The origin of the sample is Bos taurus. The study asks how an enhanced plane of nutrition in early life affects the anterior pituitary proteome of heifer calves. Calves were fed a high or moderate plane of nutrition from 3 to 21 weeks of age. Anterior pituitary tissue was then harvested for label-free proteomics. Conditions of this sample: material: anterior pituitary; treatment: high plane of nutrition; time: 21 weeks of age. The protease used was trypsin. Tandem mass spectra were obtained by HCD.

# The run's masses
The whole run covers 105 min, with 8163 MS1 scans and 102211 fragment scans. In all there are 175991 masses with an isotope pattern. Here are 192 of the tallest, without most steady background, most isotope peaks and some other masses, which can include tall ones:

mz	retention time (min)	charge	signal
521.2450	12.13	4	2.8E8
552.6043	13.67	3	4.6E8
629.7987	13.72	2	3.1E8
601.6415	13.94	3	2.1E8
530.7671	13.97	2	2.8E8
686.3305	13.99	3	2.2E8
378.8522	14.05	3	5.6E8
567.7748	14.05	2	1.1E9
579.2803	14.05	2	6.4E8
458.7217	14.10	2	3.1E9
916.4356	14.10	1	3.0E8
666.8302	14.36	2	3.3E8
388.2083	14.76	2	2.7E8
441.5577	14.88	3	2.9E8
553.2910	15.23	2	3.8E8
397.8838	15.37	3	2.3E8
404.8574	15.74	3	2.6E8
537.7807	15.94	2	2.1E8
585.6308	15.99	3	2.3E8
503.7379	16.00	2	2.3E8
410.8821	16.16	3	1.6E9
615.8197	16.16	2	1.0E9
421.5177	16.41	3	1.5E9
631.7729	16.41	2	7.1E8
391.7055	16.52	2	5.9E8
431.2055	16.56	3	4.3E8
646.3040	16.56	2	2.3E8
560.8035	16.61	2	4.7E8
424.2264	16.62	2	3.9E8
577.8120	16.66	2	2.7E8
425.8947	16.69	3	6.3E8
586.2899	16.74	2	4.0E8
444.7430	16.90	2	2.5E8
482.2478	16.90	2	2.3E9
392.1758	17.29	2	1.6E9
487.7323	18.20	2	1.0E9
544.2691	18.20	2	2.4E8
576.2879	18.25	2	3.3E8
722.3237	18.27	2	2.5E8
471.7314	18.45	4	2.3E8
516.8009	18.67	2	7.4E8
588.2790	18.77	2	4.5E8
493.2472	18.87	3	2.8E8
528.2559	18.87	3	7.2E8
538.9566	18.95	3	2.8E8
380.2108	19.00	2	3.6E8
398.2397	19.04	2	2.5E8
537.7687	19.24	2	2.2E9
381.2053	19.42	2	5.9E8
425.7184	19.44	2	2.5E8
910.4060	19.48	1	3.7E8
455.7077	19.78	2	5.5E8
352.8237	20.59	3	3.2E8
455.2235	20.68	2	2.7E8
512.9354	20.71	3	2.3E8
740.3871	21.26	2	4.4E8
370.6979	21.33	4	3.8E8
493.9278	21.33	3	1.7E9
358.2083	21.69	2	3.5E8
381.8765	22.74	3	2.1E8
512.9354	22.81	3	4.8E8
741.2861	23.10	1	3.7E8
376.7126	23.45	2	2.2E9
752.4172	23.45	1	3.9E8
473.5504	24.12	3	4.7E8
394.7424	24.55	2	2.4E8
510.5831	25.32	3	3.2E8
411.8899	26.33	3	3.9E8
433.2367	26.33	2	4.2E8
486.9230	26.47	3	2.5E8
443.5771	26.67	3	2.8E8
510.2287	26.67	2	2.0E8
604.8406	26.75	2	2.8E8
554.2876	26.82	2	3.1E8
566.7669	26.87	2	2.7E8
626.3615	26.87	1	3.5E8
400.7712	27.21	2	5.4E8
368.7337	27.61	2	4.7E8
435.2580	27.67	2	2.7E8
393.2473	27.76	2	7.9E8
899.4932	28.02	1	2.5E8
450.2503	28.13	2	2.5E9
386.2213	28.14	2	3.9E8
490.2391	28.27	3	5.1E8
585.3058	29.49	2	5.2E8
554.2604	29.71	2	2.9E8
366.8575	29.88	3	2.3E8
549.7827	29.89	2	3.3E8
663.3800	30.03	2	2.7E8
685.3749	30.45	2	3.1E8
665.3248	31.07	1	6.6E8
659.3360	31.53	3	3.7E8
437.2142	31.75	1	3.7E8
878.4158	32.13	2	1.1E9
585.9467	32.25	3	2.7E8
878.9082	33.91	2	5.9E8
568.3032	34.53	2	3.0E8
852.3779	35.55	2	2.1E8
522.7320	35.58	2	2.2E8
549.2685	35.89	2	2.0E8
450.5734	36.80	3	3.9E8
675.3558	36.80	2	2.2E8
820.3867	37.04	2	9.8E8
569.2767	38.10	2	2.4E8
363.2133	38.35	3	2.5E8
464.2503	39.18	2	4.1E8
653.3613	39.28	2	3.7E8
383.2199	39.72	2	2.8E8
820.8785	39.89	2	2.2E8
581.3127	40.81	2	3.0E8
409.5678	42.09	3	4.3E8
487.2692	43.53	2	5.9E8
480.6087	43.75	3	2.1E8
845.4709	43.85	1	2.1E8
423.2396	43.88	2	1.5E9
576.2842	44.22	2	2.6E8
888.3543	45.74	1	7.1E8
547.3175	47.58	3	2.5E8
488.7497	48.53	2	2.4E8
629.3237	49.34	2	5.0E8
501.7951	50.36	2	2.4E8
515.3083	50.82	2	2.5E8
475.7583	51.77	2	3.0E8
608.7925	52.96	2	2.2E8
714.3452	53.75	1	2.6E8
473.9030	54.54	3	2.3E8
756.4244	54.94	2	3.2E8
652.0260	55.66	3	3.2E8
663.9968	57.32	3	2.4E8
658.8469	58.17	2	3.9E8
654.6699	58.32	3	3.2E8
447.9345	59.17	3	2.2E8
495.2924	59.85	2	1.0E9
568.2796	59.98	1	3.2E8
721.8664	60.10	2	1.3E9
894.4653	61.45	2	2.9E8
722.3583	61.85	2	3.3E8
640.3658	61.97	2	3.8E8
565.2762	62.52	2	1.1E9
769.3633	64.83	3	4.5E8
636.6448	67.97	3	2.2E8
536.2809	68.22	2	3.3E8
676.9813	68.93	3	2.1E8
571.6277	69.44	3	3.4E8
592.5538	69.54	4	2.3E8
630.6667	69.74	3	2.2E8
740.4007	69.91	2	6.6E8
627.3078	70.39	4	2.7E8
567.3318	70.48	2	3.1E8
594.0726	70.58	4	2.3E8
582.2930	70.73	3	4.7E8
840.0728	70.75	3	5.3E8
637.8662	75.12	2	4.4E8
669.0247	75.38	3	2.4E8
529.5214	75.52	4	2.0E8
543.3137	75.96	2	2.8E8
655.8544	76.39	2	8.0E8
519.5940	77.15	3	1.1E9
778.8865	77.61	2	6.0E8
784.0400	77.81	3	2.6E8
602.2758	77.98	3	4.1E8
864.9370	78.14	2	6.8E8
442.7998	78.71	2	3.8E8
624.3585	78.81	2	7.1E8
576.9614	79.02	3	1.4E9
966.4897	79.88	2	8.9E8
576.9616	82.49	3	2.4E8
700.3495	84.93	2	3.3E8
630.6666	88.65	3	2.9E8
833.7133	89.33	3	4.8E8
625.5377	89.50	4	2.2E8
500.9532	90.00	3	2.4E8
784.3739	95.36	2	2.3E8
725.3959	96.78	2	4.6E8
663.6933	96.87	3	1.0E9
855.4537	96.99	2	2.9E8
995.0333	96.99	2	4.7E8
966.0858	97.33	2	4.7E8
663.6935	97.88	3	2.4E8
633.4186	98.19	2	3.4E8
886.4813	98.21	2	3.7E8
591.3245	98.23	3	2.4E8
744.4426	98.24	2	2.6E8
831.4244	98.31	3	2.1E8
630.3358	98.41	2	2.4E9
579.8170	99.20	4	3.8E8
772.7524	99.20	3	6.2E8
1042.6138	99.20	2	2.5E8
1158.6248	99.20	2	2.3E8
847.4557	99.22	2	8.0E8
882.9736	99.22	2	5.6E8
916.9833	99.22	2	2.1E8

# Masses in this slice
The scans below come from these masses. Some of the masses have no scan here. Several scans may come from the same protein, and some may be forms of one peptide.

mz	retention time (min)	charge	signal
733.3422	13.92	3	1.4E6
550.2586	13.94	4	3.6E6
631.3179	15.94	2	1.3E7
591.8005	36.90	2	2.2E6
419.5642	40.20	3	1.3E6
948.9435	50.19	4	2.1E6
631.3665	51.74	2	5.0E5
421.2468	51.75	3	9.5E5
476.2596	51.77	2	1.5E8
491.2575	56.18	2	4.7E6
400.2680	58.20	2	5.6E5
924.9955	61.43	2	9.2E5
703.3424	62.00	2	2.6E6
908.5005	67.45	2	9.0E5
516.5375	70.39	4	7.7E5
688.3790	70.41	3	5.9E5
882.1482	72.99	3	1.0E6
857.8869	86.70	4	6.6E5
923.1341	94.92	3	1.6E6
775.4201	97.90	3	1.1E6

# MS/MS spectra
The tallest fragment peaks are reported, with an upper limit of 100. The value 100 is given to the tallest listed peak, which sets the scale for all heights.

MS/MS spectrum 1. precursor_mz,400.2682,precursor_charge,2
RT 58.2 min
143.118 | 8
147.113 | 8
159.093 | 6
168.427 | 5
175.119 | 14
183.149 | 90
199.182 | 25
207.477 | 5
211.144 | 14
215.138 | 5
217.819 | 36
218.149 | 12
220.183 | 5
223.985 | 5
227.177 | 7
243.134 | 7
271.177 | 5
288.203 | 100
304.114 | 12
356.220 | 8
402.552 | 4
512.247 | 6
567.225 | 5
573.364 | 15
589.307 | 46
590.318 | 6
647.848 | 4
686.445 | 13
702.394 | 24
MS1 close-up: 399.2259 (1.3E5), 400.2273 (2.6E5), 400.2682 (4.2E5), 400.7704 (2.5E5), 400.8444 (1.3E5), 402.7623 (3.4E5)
Ions assigned:
m/z 147.113: y1 +K
m/z 218.149: y2 +A
m/z 573.364: y5 +ELI
m/z 686.445: y6 +L
m/z 227.177: b2 +LL
m/z 356.220: b3 +E
m/z 199.182: a2
Possible sequences:
#1 LLELIAK (tentative, 40%)
#2 LLELLAK (tentative, 40%)
#3 LILEALK (doubtful, 10%)
From: F-box only protein 32 (FBXO32, Q2KHT6) (or a close relative)

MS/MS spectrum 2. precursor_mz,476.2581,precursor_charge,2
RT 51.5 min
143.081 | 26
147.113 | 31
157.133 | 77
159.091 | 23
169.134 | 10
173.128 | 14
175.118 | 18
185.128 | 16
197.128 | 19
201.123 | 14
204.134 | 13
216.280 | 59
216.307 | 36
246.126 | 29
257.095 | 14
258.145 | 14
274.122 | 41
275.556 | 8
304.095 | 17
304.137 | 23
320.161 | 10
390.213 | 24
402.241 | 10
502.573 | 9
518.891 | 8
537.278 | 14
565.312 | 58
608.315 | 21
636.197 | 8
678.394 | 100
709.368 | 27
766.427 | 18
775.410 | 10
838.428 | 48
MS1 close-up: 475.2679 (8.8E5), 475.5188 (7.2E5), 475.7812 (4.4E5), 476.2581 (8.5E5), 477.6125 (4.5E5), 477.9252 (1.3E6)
Ions assigned:
m/z 175.118: y1 +R
m/z 402.241: y3 +NL
m/z 565.312: y4 +Y
m/z 678.394: y5 +L
m/z 838.428: y6 +C[Carbamidomethyl]
m/z 274.122: b2 +LC[Carbamidomethyl]
m/z 246.126: a2
Possible sequences:
#1 LC[Carbamidomethyl]LYNLR (confident, 99%)
From: Ig-like domain-containing protein (BoLA, F1MZQ5)

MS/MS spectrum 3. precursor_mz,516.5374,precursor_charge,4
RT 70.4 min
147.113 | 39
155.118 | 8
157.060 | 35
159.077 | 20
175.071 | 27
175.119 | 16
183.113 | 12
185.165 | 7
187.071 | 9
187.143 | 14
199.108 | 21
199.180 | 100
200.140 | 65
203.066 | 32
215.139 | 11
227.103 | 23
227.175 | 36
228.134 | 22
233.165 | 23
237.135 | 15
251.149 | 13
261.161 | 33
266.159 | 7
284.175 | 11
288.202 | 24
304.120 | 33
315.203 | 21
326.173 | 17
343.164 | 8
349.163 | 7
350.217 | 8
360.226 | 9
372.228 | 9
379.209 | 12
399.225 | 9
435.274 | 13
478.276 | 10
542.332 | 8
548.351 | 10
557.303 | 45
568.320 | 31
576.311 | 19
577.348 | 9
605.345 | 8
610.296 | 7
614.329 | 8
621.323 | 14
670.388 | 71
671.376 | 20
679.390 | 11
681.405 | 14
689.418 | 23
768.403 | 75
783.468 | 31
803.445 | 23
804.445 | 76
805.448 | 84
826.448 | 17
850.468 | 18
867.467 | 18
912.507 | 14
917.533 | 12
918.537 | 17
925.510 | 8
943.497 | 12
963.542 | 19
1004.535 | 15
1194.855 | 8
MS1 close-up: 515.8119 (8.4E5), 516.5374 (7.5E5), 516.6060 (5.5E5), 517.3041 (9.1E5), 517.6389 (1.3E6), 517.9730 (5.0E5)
Ions assigned:
m/z 147.113: y1 +K
m/z 315.203: y3 +PA
m/z 542.332: y5 +LN
m/z 679.390: y6 +H
m/z 826.448: y7 +F
m/z 925.510: y8 +V
m/z 576.311: y10²⁺ +PE
m/z 215.139: b2 +TL
m/z 557.303: b5 +RAD
m/z 670.388: b6 +L
m/z 783.468: b7 +L
m/z 912.507: b8 +E
m/z 200.140: y2-H2O
m/z 187.143: a2
m/z 326.173: int(PEV)
m/z 610.296: int(PEVFH)
Possible sequences:
#1 TLRADLLEPEVFHLNPAK (confident, 99%)
From: Carnitine O-palmitoyltransferase 2, mitochondrial (CPT2, Q2KJB7)

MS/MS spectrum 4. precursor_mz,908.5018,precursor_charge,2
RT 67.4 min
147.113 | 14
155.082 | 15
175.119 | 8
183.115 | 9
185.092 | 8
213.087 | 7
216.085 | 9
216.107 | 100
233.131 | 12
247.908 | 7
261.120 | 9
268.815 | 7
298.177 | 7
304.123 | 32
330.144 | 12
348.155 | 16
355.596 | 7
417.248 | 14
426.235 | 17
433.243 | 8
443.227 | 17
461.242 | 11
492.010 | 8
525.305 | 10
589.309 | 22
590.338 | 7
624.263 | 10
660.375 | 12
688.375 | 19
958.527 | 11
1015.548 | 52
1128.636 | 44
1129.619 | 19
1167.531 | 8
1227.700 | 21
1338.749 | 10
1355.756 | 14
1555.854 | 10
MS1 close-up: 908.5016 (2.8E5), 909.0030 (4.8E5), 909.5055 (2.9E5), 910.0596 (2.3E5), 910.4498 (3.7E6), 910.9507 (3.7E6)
Ions assigned:
m/z 147.113: y1 +K
m/z 417.248: y4 +AQA
m/z 958.527: y10
m/z 1015.548: y11 +G
m/z 1128.636: y12 +I
m/z 1227.700: y13 +V
m/z 1355.756: y14 +Q
m/z 1555.854: y16 +SI
m/z 261.120: b2 +YP
m/z 348.155: b3 +S
m/z 461.242: b4 +I
m/z 589.309: b5 +Q
m/z 688.375: b6 +V
m/z 1338.749: y14-NH3
m/z 330.144: b3-H2O
m/z 443.227: b4-H2O
m/z 233.131: a2
m/z 433.243: a4
m/z 660.375: a6
m/z 185.092: int(PS)
m/z 298.177: int(PSI)
m/z 426.235: int(PSIQ)
m/z 525.305: int(PSIQV)
Possible sequences:
#1 YPSIQVIGGNVVTAAQAK (confident, 99%)
From: Inosine-5'-monophosphate dehydrogenase 2 (IMPDH2, Q3SWY3)

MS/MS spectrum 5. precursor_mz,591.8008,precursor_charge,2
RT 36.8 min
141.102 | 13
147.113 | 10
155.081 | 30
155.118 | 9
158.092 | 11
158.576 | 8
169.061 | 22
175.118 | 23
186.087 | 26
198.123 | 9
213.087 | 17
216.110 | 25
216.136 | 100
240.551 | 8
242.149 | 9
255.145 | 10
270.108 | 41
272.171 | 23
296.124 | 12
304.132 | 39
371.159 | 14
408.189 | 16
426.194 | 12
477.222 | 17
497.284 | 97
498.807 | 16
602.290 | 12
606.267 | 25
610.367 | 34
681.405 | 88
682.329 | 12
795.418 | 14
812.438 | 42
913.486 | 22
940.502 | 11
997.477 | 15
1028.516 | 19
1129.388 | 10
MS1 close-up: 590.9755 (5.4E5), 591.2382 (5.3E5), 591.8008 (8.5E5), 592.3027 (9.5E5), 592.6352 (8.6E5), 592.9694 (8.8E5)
Ions assigned:
m/z 175.118: y1 +R
m/z 272.171: y2 +P
m/z 497.284: y4 +PQ
m/z 610.367: y5 +L
m/z 681.405: y6 +A
m/z 812.438: y7 +M
m/z 913.486: y8 +T
m/z 1028.516: y9 +D
m/z 155.081: b2 +GP
m/z 270.108: b3 +D
m/z 371.159: b4 +T
m/z 158.092: y1-NH3
m/z 255.145: y2-NH3
m/z 795.418: y7-NH3
m/z 213.087: int(PD)
m/z 304.132: int(TMA)
Possible sequences:
#1 GPDTMALPQPR (confident, 99%)
From: Major vault protein (MVP, Q3SYU9)

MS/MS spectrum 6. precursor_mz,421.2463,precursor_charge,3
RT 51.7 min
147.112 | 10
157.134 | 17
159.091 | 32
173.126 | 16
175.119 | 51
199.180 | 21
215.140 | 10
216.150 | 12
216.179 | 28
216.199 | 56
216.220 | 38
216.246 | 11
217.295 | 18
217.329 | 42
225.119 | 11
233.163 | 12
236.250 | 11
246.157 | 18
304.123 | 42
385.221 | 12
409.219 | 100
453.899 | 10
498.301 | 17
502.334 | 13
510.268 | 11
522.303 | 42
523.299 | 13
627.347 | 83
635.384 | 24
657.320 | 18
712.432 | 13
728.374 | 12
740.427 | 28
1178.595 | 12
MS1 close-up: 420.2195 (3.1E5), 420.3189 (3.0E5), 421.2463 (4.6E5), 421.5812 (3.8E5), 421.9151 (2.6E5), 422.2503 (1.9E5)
Ions assigned:
m/z 175.119: y1 +R
m/z 246.157: y2 +A
m/z 409.219: y3 +Y
m/z 522.303: y4 +L
m/z 635.384: y5 +L
m/z 385.221: b3 +VRE
m/z 498.301: b4 +L
m/z 627.347: b5 +E
m/z 740.427: b6 +L
m/z 712.432: a6
Possible sequences:
#1 VRELELLYAR (confident, 99%)
From: Major vault protein (MVP, Q3SYU9)

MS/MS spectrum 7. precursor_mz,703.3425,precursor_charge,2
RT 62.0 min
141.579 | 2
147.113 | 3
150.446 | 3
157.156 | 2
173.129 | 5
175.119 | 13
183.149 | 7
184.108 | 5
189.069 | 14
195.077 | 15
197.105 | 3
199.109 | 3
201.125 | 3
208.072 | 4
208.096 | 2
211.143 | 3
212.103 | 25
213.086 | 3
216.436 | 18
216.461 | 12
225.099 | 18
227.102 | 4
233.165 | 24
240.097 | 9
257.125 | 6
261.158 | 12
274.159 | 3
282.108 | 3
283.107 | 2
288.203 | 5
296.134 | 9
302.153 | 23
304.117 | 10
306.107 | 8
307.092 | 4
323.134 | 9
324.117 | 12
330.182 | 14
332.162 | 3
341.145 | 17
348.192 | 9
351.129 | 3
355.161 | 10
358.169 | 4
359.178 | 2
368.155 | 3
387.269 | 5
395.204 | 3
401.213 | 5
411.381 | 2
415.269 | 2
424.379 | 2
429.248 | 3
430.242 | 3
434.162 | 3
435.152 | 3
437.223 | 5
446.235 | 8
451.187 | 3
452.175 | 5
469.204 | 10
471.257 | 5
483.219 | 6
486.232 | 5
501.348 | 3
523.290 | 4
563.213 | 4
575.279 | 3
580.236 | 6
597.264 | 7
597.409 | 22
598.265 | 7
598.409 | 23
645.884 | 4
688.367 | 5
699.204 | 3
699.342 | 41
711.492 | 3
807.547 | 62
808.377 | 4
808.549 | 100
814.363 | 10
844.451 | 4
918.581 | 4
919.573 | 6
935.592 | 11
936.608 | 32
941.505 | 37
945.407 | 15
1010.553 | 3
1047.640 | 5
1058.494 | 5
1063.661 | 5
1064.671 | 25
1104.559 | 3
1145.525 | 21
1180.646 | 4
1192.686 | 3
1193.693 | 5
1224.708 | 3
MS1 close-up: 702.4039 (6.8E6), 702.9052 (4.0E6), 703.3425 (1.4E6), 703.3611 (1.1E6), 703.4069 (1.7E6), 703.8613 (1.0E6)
Ions assigned:
m/z 175.119: y1 +R
m/z 401.213: y3 +PE
m/z 699.342: y6 +PNS
m/z 814.363: y7 +D
m/z 945.407: y8 +M
m/z 1058.494: y9 +L
m/z 1145.525: y10 +S
m/z 261.158: b2 +LF
m/z 348.192: b3 +S
m/z 330.182: b3-H2O
m/z 233.165: a2
Possible sequences:
#1 LFSLMDPNSPER (confident, 99%)
From: Golgi to ER traffic protein 4 homolog (GET4, Q0P5I8)
Likely also present: NPEQQPIPLVLR (2+, m/z 702.40): b2 212.103, y2 288.203, b3 341.145, y3 387.269, b4 469.204, b5 597.264, y5 597.409, y7 807.547, y9 1063.661

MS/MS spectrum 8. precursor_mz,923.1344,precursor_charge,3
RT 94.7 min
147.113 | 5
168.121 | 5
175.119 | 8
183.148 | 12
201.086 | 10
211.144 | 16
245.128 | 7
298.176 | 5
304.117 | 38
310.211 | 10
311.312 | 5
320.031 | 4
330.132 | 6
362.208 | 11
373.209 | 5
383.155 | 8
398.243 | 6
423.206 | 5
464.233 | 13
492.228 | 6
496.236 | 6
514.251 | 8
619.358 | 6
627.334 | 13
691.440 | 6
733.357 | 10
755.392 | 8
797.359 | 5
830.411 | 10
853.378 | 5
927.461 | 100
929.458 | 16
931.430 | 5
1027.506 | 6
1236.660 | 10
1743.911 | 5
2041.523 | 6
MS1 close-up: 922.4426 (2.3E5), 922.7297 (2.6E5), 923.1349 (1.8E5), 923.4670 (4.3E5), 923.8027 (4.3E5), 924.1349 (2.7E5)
Ions assigned:
m/z 147.113: y1 +K
m/z 733.357: y7
m/z 830.411: y8 +P
m/z 927.461: y9 +P
m/z 464.233: y9²⁺
m/z 1236.660: y12 +PIV
m/z 201.086: b2 +EA
m/z 330.132: b3 +E
m/z 514.251: b5 +AL
m/z 627.334: b6 +L
m/z 755.392: b7 +Q
m/z 383.155: b4-H2O
m/z 496.236: b5-H2O
m/z 183.148: int(PI-CO)
m/z 211.144: int(PI)
m/z 298.176: int(SPI)
m/z 310.211: int(PIV)
m/z 423.206: int(PPPM)
Possible sequences:
#1 EAEALLQSMGLTAESPIVPPPMSPSSK (fairly confident, 90%)
From: Cytoplasmic dynein 1 intermediate chain 2 (DYNC1I2, Q0III3)

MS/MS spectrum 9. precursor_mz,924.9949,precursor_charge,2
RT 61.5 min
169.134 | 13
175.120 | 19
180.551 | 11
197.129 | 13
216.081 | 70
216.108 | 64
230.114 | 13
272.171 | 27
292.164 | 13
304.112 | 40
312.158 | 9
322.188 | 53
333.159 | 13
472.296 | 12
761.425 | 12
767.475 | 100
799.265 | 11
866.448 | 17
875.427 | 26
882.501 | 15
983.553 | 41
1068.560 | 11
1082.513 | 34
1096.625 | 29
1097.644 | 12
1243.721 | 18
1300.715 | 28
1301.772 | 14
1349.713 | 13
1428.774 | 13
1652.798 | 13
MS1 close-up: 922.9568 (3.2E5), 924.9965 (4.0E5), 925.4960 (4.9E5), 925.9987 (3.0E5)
Ions assigned:
m/z 175.120: y1 +R
m/z 272.171: y2 +P
m/z 472.296: y4 +LS
m/z 767.475: y7 +PVV
m/z 882.501: y8 +D
m/z 983.553: y9 +T
m/z 1096.625: y10 +I
m/z 1243.721: y11 +F
m/z 1300.715: y12 +G
m/z 1428.774: y13 +Q
m/z 292.164: b2 +KY
m/z 866.448: b7
m/z 1082.513: b9 +TD
m/z 169.134: int(PV-CO)
m/z 197.129: int(PV)
Possible sequences:
#1 KYEQGFITDPVVLSPR (confident, 99%)
From: Inosine-5'-monophosphate dehydrogenase 2 (IMPDH2, Q3SWY3)

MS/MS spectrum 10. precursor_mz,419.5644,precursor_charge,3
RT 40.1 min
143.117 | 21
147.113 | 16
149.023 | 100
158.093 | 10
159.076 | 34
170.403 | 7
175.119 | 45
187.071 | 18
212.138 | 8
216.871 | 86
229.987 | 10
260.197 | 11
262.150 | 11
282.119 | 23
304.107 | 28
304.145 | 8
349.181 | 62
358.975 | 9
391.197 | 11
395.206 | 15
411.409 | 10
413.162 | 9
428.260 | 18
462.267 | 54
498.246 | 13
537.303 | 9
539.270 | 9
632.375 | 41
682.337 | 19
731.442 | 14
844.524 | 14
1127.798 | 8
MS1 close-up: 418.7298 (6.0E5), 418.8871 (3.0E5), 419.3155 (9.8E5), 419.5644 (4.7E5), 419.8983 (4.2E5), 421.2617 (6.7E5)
Ions assigned:
m/z 175.119: y1 +R
m/z 262.150: y2 +S
m/z 349.181: y3 +S
m/z 462.267: y4 +I
m/z 632.375: y6 +GI
m/z 731.442: y7 +V
m/z 844.524: y8 +L
m/z 413.162: b4
m/z 682.337: b7 +LVG
m/z 158.093: y1-NH3
m/z 282.119: int(GSH)
m/z 395.206: int(GSHL)
Possible sequences:
#1 MGSHLVGIISSR (confident, 99%)
From: Inosine-5'-monophosphate dehydrogenase 2 (IMPDH2, Q3SWY3)

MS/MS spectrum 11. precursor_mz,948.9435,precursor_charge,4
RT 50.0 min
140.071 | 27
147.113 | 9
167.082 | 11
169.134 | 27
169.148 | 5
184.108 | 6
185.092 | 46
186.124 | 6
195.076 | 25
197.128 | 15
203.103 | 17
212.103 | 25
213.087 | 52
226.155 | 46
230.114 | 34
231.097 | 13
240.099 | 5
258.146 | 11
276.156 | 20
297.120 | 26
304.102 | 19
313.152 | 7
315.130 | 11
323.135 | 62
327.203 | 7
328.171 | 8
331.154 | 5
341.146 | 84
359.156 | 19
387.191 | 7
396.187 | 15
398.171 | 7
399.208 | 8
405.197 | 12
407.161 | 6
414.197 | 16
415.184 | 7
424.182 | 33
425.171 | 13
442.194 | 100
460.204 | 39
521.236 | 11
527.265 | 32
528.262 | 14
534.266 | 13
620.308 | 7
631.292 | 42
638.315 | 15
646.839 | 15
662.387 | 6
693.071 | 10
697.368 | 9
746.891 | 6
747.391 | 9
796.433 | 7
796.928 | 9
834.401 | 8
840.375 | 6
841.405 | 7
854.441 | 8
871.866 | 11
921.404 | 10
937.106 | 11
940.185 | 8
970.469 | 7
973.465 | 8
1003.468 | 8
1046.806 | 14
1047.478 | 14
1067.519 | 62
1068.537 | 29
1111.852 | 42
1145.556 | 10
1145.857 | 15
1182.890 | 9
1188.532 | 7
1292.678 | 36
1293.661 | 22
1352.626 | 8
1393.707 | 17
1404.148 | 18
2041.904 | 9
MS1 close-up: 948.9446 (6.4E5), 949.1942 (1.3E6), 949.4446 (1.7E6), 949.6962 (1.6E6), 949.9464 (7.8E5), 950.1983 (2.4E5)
Ions assigned:
m/z 147.113: y1 +K
m/z 276.156: y2 +E
m/z 405.197: y3 +E
m/z 203.103: y3²⁺
m/z 631.292: y5 +PE
m/z 970.469: y8 +PIE
m/z 1067.519: y9 +P
m/z 534.266: y9²⁺
m/z 399.208: y10³⁺ +K
m/z 1292.678: y11 +P
m/z 646.839: y11²⁺
m/z 1393.707: y12 +T
m/z 697.368: y12²⁺
m/z 746.891: y13²⁺ +V
m/z 796.433: y14²⁺ +V
m/z 1404.148: y24²⁺
m/z 1111.852: y29³⁺
m/z 1145.556: y30³⁺ +T
m/z 231.097: b2 +ET
m/z 359.156: b3 +Q
m/z 460.204: b4 +T
m/z 258.146: y2-H2O
m/z 387.191: y3-H2O
m/z 213.087: b2-H2O
m/z 341.146: b3-H2O
m/z 442.194: b4-H2O
m/z 638.315: b6-H2O
m/z 169.134: int(PV-CO)
m/z 197.128: int(PV)
m/z 212.103: int(TQ-H2O)
m/z 226.155: int(PK)
m/z 230.114: int(TQ)
m/z 327.203: int(TPK)
m/z 328.171: int(PVM)
m/z 527.265: int(PVMAQ)
m/z 662.387: int(PKPPIE)
m/z 747.391: y13²⁺ M+1
m/z 796.928: y14²⁺ M+1
Possible sequences:
#1 ETQTPVMAQPKEDEEEEDDVVTPKPPIEPEEEK (fairly confident, 90%)
From: Cytoplasmic dynein 1 intermediate chain 2 (DYNC1I2, Q0III3)

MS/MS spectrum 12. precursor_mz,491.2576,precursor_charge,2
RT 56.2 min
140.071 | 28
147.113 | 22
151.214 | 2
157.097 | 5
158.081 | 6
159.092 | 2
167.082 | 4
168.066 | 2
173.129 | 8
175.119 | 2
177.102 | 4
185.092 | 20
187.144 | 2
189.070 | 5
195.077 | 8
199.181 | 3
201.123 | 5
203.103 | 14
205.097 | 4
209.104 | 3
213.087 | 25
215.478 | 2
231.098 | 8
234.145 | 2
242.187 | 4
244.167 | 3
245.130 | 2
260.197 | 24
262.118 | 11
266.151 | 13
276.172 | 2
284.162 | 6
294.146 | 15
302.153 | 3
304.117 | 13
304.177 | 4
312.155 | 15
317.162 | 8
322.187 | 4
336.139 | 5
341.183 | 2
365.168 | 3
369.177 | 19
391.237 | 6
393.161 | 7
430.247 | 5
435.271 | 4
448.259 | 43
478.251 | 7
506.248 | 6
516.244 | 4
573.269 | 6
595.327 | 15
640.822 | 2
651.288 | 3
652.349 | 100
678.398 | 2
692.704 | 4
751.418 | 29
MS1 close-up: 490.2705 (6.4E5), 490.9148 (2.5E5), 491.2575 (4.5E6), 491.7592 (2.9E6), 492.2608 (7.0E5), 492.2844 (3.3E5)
Ions assigned:
m/z 147.113: y1 +K
m/z 260.197: y2 +L
m/z 391.237: y3 +M
m/z 448.259: y4 +G
m/z 595.327: y5 +F
m/z 652.349: y6 +G
m/z 751.418: y7 +V
m/z 231.098: b2 +ET
m/z 242.187: y2-H2O
m/z 430.247: y4-H2O
m/z 213.087: b2-H2O
m/z 312.155: b3-H2O
m/z 369.177: b4-H2O
m/z 516.244: b5-H2O
m/z 573.269: b6-H2O
m/z 203.103: a2
m/z 157.097: int(VG)
m/z 173.129: int(TV-CO)
m/z 177.102: int(GF-CO)
m/z 189.070: int(GM)
m/z 201.123: int(TV)
m/z 205.097: int(GF)
m/z 245.130: int(ML)
m/z 262.118: int(GFG)
m/z 302.153: int(GML)
m/z 336.139: int(FGM)
m/z 393.161: int(GFGM)
Possible sequences:
#1 ETVGFGMLK (confident, 99%)
From: Ragulator complex protein LAMTOR2 (LAMTOR2, Q3T132)

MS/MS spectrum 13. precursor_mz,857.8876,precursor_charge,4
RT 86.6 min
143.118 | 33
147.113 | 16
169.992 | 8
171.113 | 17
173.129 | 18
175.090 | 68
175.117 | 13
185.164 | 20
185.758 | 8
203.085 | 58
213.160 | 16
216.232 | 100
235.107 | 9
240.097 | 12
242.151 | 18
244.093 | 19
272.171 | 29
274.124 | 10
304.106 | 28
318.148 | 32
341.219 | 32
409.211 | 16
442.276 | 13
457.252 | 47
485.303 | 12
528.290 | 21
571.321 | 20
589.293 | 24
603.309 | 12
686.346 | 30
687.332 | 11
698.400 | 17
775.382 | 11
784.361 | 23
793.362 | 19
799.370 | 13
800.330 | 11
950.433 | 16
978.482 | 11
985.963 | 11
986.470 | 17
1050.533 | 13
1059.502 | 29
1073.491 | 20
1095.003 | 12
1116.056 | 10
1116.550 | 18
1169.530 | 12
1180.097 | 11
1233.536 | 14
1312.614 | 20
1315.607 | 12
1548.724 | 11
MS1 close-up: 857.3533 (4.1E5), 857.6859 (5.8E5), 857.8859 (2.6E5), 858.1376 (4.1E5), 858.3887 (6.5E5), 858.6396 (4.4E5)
Ions assigned:
m/z 175.117: y1 +R
m/z 272.171: y2 +P
m/z 442.276: y4 +AV
m/z 571.321: y5 +E
m/z 686.346: y6 +D
m/z 1050.533: y9 +QHV
m/z 1312.614: y11 +FD
m/z 950.433: y16²⁺
m/z 985.963: y17²⁺ +A
m/z 1059.502: y18²⁺ +F
m/z 1095.003: y19²⁺ +A
m/z 203.085: b2 +AM
m/z 274.124: b3 +A
m/z 175.090: a2
m/z 244.093: int(AGD)
m/z 986.470: y17²⁺ M+1
Possible sequences:
#1 AMAGDTSLSENYAFAGMYHVFDQHVDEAVPR (fairly confident, 90%)
From: WD repeat-containing protein 13 (WDR13, Q08D81)

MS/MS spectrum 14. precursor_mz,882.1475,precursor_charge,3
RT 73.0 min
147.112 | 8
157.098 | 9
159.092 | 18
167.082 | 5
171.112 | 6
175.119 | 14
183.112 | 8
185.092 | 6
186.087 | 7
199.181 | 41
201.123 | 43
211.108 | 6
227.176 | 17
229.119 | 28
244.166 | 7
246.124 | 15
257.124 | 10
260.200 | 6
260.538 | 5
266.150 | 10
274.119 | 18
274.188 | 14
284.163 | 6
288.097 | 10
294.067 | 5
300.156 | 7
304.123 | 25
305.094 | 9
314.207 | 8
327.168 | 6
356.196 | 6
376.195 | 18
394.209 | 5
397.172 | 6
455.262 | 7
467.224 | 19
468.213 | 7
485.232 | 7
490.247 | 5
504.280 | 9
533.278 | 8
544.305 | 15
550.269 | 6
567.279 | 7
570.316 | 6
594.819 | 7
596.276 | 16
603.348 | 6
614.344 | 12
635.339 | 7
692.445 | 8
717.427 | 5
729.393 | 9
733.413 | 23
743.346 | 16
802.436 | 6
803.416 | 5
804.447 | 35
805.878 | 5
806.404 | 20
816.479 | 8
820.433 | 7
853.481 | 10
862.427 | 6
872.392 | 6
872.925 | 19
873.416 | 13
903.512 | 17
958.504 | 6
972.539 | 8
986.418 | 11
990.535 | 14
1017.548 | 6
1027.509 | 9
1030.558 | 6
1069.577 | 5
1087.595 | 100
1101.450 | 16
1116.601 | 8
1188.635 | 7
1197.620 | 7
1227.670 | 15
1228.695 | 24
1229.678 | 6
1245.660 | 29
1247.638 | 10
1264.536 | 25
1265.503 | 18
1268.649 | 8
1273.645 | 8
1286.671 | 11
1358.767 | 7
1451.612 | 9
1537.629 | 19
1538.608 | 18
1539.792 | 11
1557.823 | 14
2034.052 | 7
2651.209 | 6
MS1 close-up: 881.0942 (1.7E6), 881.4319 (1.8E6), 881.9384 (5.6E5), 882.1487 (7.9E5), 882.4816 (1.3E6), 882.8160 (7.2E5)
Ions assigned:
m/z 147.112: y1 +K
m/z 260.200: y2 +L
m/z 733.413: y7
m/z 804.447: y8 +A
m/z 903.512: y9 +V
m/z 990.535: y10 +S
m/z 1188.635: y12 +TP
m/z 594.819: y12²⁺
m/z 1245.660: y13 +G
m/z 1358.767: y14 +L
m/z 229.119: b2 +EV
m/z 300.156: b3 +A
m/z 485.232: b5 +NA
m/z 820.433: b8 +VVH
m/z 1030.558: b10 +PL
m/z 1087.595: b11 +G
m/z 544.305: b11²⁺
m/z 1286.671: b13 +QA
m/z 1557.823: b16 +LGT
m/z 394.209: y8-NH3²⁺
m/z 972.539: y10-H2O
m/z 1227.670: y13-H2O
m/z 614.344: y13-H2O²⁺
m/z 211.108: b2-H2O
m/z 397.172: b4-NH3
m/z 467.224: b5-H2O
m/z 468.213: b5-NH3
m/z 567.279: b6-NH3
m/z 802.436: b8-H2O
m/z 803.416: b8-NH3
m/z 1069.577: b11-H2O
m/z 1197.620: b12-H2O
m/z 1268.649: b13-H2O
m/z 635.339: b13-NH3²⁺
m/z 201.123: a2
m/z 157.098: int(PS-CO)
m/z 167.082: int(PS-H2O)
m/z 171.112: int(VA)
m/z 185.092: int(PS)
m/z 186.087: int(AN)
m/z 257.124: int(ANA)
Possible sequences:
#1 EVANAVVHPLGQALGTPSVAGSESLLK (confident, 99%)
From: Ral GTPase activating protein non-catalytic subunit beta (RALGAPB, A0A3Q1MVU0)
Likely also present: LISWYDNEFGYSNR (2+, m/z 882.40): y1 175.119, b2 227.176, b3 314.207, y3 376.195, y5 596.276, y6 743.346, y7 872.392, y9 1101.450, y12 1537.629

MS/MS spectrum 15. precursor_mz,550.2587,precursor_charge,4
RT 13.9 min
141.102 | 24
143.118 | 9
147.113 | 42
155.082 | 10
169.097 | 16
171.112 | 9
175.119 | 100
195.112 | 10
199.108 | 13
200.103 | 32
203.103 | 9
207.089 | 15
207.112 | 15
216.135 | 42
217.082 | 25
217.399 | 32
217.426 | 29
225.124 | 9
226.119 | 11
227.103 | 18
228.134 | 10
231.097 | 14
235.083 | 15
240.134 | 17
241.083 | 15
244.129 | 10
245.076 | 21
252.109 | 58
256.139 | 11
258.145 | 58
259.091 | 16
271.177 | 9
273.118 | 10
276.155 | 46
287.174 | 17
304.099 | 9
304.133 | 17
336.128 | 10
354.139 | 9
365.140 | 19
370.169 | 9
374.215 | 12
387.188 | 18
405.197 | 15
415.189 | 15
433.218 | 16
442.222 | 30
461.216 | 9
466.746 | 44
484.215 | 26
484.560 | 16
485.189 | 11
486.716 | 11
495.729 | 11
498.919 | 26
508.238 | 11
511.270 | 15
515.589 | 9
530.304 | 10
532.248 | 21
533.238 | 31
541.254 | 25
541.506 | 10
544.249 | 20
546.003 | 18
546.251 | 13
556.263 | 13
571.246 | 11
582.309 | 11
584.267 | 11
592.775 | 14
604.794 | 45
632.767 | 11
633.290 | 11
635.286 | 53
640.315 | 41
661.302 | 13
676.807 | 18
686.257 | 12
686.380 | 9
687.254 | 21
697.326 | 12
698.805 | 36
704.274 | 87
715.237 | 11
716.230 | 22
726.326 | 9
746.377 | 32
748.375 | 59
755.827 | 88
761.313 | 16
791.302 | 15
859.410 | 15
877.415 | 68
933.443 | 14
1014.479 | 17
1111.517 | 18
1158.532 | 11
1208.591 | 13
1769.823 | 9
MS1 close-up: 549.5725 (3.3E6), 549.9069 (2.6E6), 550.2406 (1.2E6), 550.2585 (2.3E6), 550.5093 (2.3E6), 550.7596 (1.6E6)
Ions assigned:
m/z 147.113: y1 +K
m/z 276.155: y2 +E
m/z 405.197: y3 +E
m/z 203.103: y3²⁺
m/z 635.286: y5 +TE
m/z 748.375: y6 +L
m/z 877.415: y7 +E
m/z 1014.479: y8 +H
m/z 1111.517: y9 +P
m/z 556.263: y9²⁺
m/z 1208.591: y10 +P
m/z 604.794: y10²⁺
m/z 640.315: y11²⁺ +A
m/z 498.919: y13³⁺ +SK
m/z 244.129: b2 +KD
m/z 704.274: b6
m/z 791.302: b7 +S
m/z 495.729: b9²⁺ +KA
m/z 544.249: b10²⁺ +P
m/z 592.775: b11²⁺ +P
m/z 661.302: b12²⁺ +H
m/z 484.215: b13³⁺ +E
m/z 258.145: y2-H2O
m/z 387.188: y3-H2O
m/z 859.410: y7-H2O
m/z 226.119: b2-H2O
m/z 227.103: b2-NH3
m/z 485.189: b4-NH3
m/z 686.257: b6-H2O
m/z 687.254: b6-NH3
m/z 486.716: b9-H2O²⁺
m/z 584.267: b11-NH3²⁺
m/z 216.135: a2
m/z 546.003: precursor-NH3⁴⁺
m/z 141.102: int(AP-CO)
m/z 169.097: int(AP)
m/z 195.112: int(PP)
m/z 217.082: int(ES)
m/z 231.097: int(TE)
m/z 241.083: int(EE-H2O)
m/z 245.076: int(DE)
m/z 259.091: int(EE)
m/z 287.174: int(SKA)
m/z 461.216: int(PPHE)
m/z 546.251: precursor-NH3⁴⁺ M+1
Possible sequences:
#1 KDEESDSKAPPHELTEEEK (confident, 99%)
From: Cytoplasmic dynein 1 intermediate chain 2 (DYNC1I2, Q0III3)

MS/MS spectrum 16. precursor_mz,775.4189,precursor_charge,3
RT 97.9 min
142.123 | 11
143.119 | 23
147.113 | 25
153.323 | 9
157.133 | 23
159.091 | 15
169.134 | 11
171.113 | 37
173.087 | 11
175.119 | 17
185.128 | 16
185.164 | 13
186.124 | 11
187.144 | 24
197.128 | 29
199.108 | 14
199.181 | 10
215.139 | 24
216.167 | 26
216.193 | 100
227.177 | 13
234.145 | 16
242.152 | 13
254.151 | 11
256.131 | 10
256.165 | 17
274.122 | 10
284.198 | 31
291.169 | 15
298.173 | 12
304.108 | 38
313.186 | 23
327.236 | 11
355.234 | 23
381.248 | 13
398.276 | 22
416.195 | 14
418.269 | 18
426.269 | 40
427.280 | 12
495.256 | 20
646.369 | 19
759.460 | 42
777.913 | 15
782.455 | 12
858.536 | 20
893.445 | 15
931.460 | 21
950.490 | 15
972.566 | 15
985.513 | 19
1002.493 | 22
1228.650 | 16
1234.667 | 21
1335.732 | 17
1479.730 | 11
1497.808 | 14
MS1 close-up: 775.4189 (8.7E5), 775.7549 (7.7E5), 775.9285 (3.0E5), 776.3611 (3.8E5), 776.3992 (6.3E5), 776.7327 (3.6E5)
Ions assigned:
m/z 147.113: y1 +K
m/z 234.145: y2 +S
m/z 291.169: y3 +G
m/z 495.256: y5 +GF
m/z 931.460: y8 +H[Carbamidomethyl]EI
m/z 1002.493: y9 +A
m/z 1228.650: y11 +LL
m/z 1497.808: y14 +PTA
m/z 777.913: y15²⁺ +G
m/z 893.445: y17²⁺ +C[Carbamidomethyl]A
m/z 985.513: y19²⁺ +AI
m/z 171.113: b2 +GL
m/z 284.198: b3 +I
m/z 355.234: b4 +A
m/z 426.269: b5 +A
m/z 143.119: a2
m/z 398.276: a5
m/z 256.131: int(GPT)
m/z 256.165: int(IAA)
m/z 416.195: int(AAIC[Carbamidomethyl])
Possible sequences:
#1 GLIAAIC[Carbamidomethyl]AGPTALLAH[Carbamidomethyl]EIGFGSK (tentative, 60%)
#2 GLIAAIC[Carbamidomethyl]AGPTALLAHE[Carbamidomethyl]IGFGSK (doubtful, 10%)
From: Parkinson disease protein 7 homolog (PARK7, Q5E946), if the peptide is right

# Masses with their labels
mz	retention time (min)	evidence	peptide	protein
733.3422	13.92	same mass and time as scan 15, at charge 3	KDEESDSKAPPHELTEEEK	DYNC1I2
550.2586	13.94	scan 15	KDEESDSKAPPHELTEEEK	DYNC1I2
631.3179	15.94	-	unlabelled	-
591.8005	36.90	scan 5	GPDTMALPQPR	MVP
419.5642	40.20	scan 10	MGSHLVGIISSR	IMPDH2
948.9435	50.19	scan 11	ETQTPVMAQPKEDEEEEDDVVTPKPPIEPEEEK	DYNC1I2
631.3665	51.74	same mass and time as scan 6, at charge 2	VRELELLYAR	MVP
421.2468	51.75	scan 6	VRELELLYAR	MVP
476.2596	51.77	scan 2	LC[Carbamidomethyl]LYNLR	BoLA
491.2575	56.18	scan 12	ETVGFGMLK	LAMTOR2
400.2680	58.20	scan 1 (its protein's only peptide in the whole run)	LLELIAK (I or L uncertain)	FBXO32 (or a close relative) (rests on one peptide)
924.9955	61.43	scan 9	KYEQGFITDPVVLSPR	IMPDH2
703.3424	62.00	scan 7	LFSLMDPNSPER	GET4
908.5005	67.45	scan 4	YPSIQVIGGNVVTAAQAK	IMPDH2
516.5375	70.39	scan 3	TLRADLLEPEVFHLNPAK	CPT2
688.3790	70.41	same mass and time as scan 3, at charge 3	TLRADLLEPEVFHLNPAK	CPT2
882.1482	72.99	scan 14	EVANAVVHPLGQALGTPSVAGSESLLK	RALGAPB
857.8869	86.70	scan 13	AMAGDTSLSENYAFAGMYHVFDQHVDEAVPR	WDR13
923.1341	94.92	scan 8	EAEALLQSMGLTAESPIVPPPMSPSSK	DYNC1I2
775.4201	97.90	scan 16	GLIAAIC[Carbamidomethyl]AGPTALLAH[Carbamidomethyl]EIGFGSK (uncertain)	PARK7, if the peptide is right

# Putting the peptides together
- Scans 4, 9 and 10: 3 peptides of Inosine-5'-monophosphate dehydrogenase 2 (IMPDH2, Q3SWY3). These scans cover residues 109-124, 150-161 and 294-311 of its 514 residues.
- Scans 5 and 6: 2 peptides of Major vault protein (MVP, Q3SYU9). These scans cover residues 613-623 and 765-774 of its 890 residues.
- Scans 8, 11 and 15: 3 peptides of Cytoplasmic dynein 1 intermediate chain 2 (DYNC1I2, Q0III3). These scans cover residues 59-85, 133-165 and 169-187 of its 612 residues.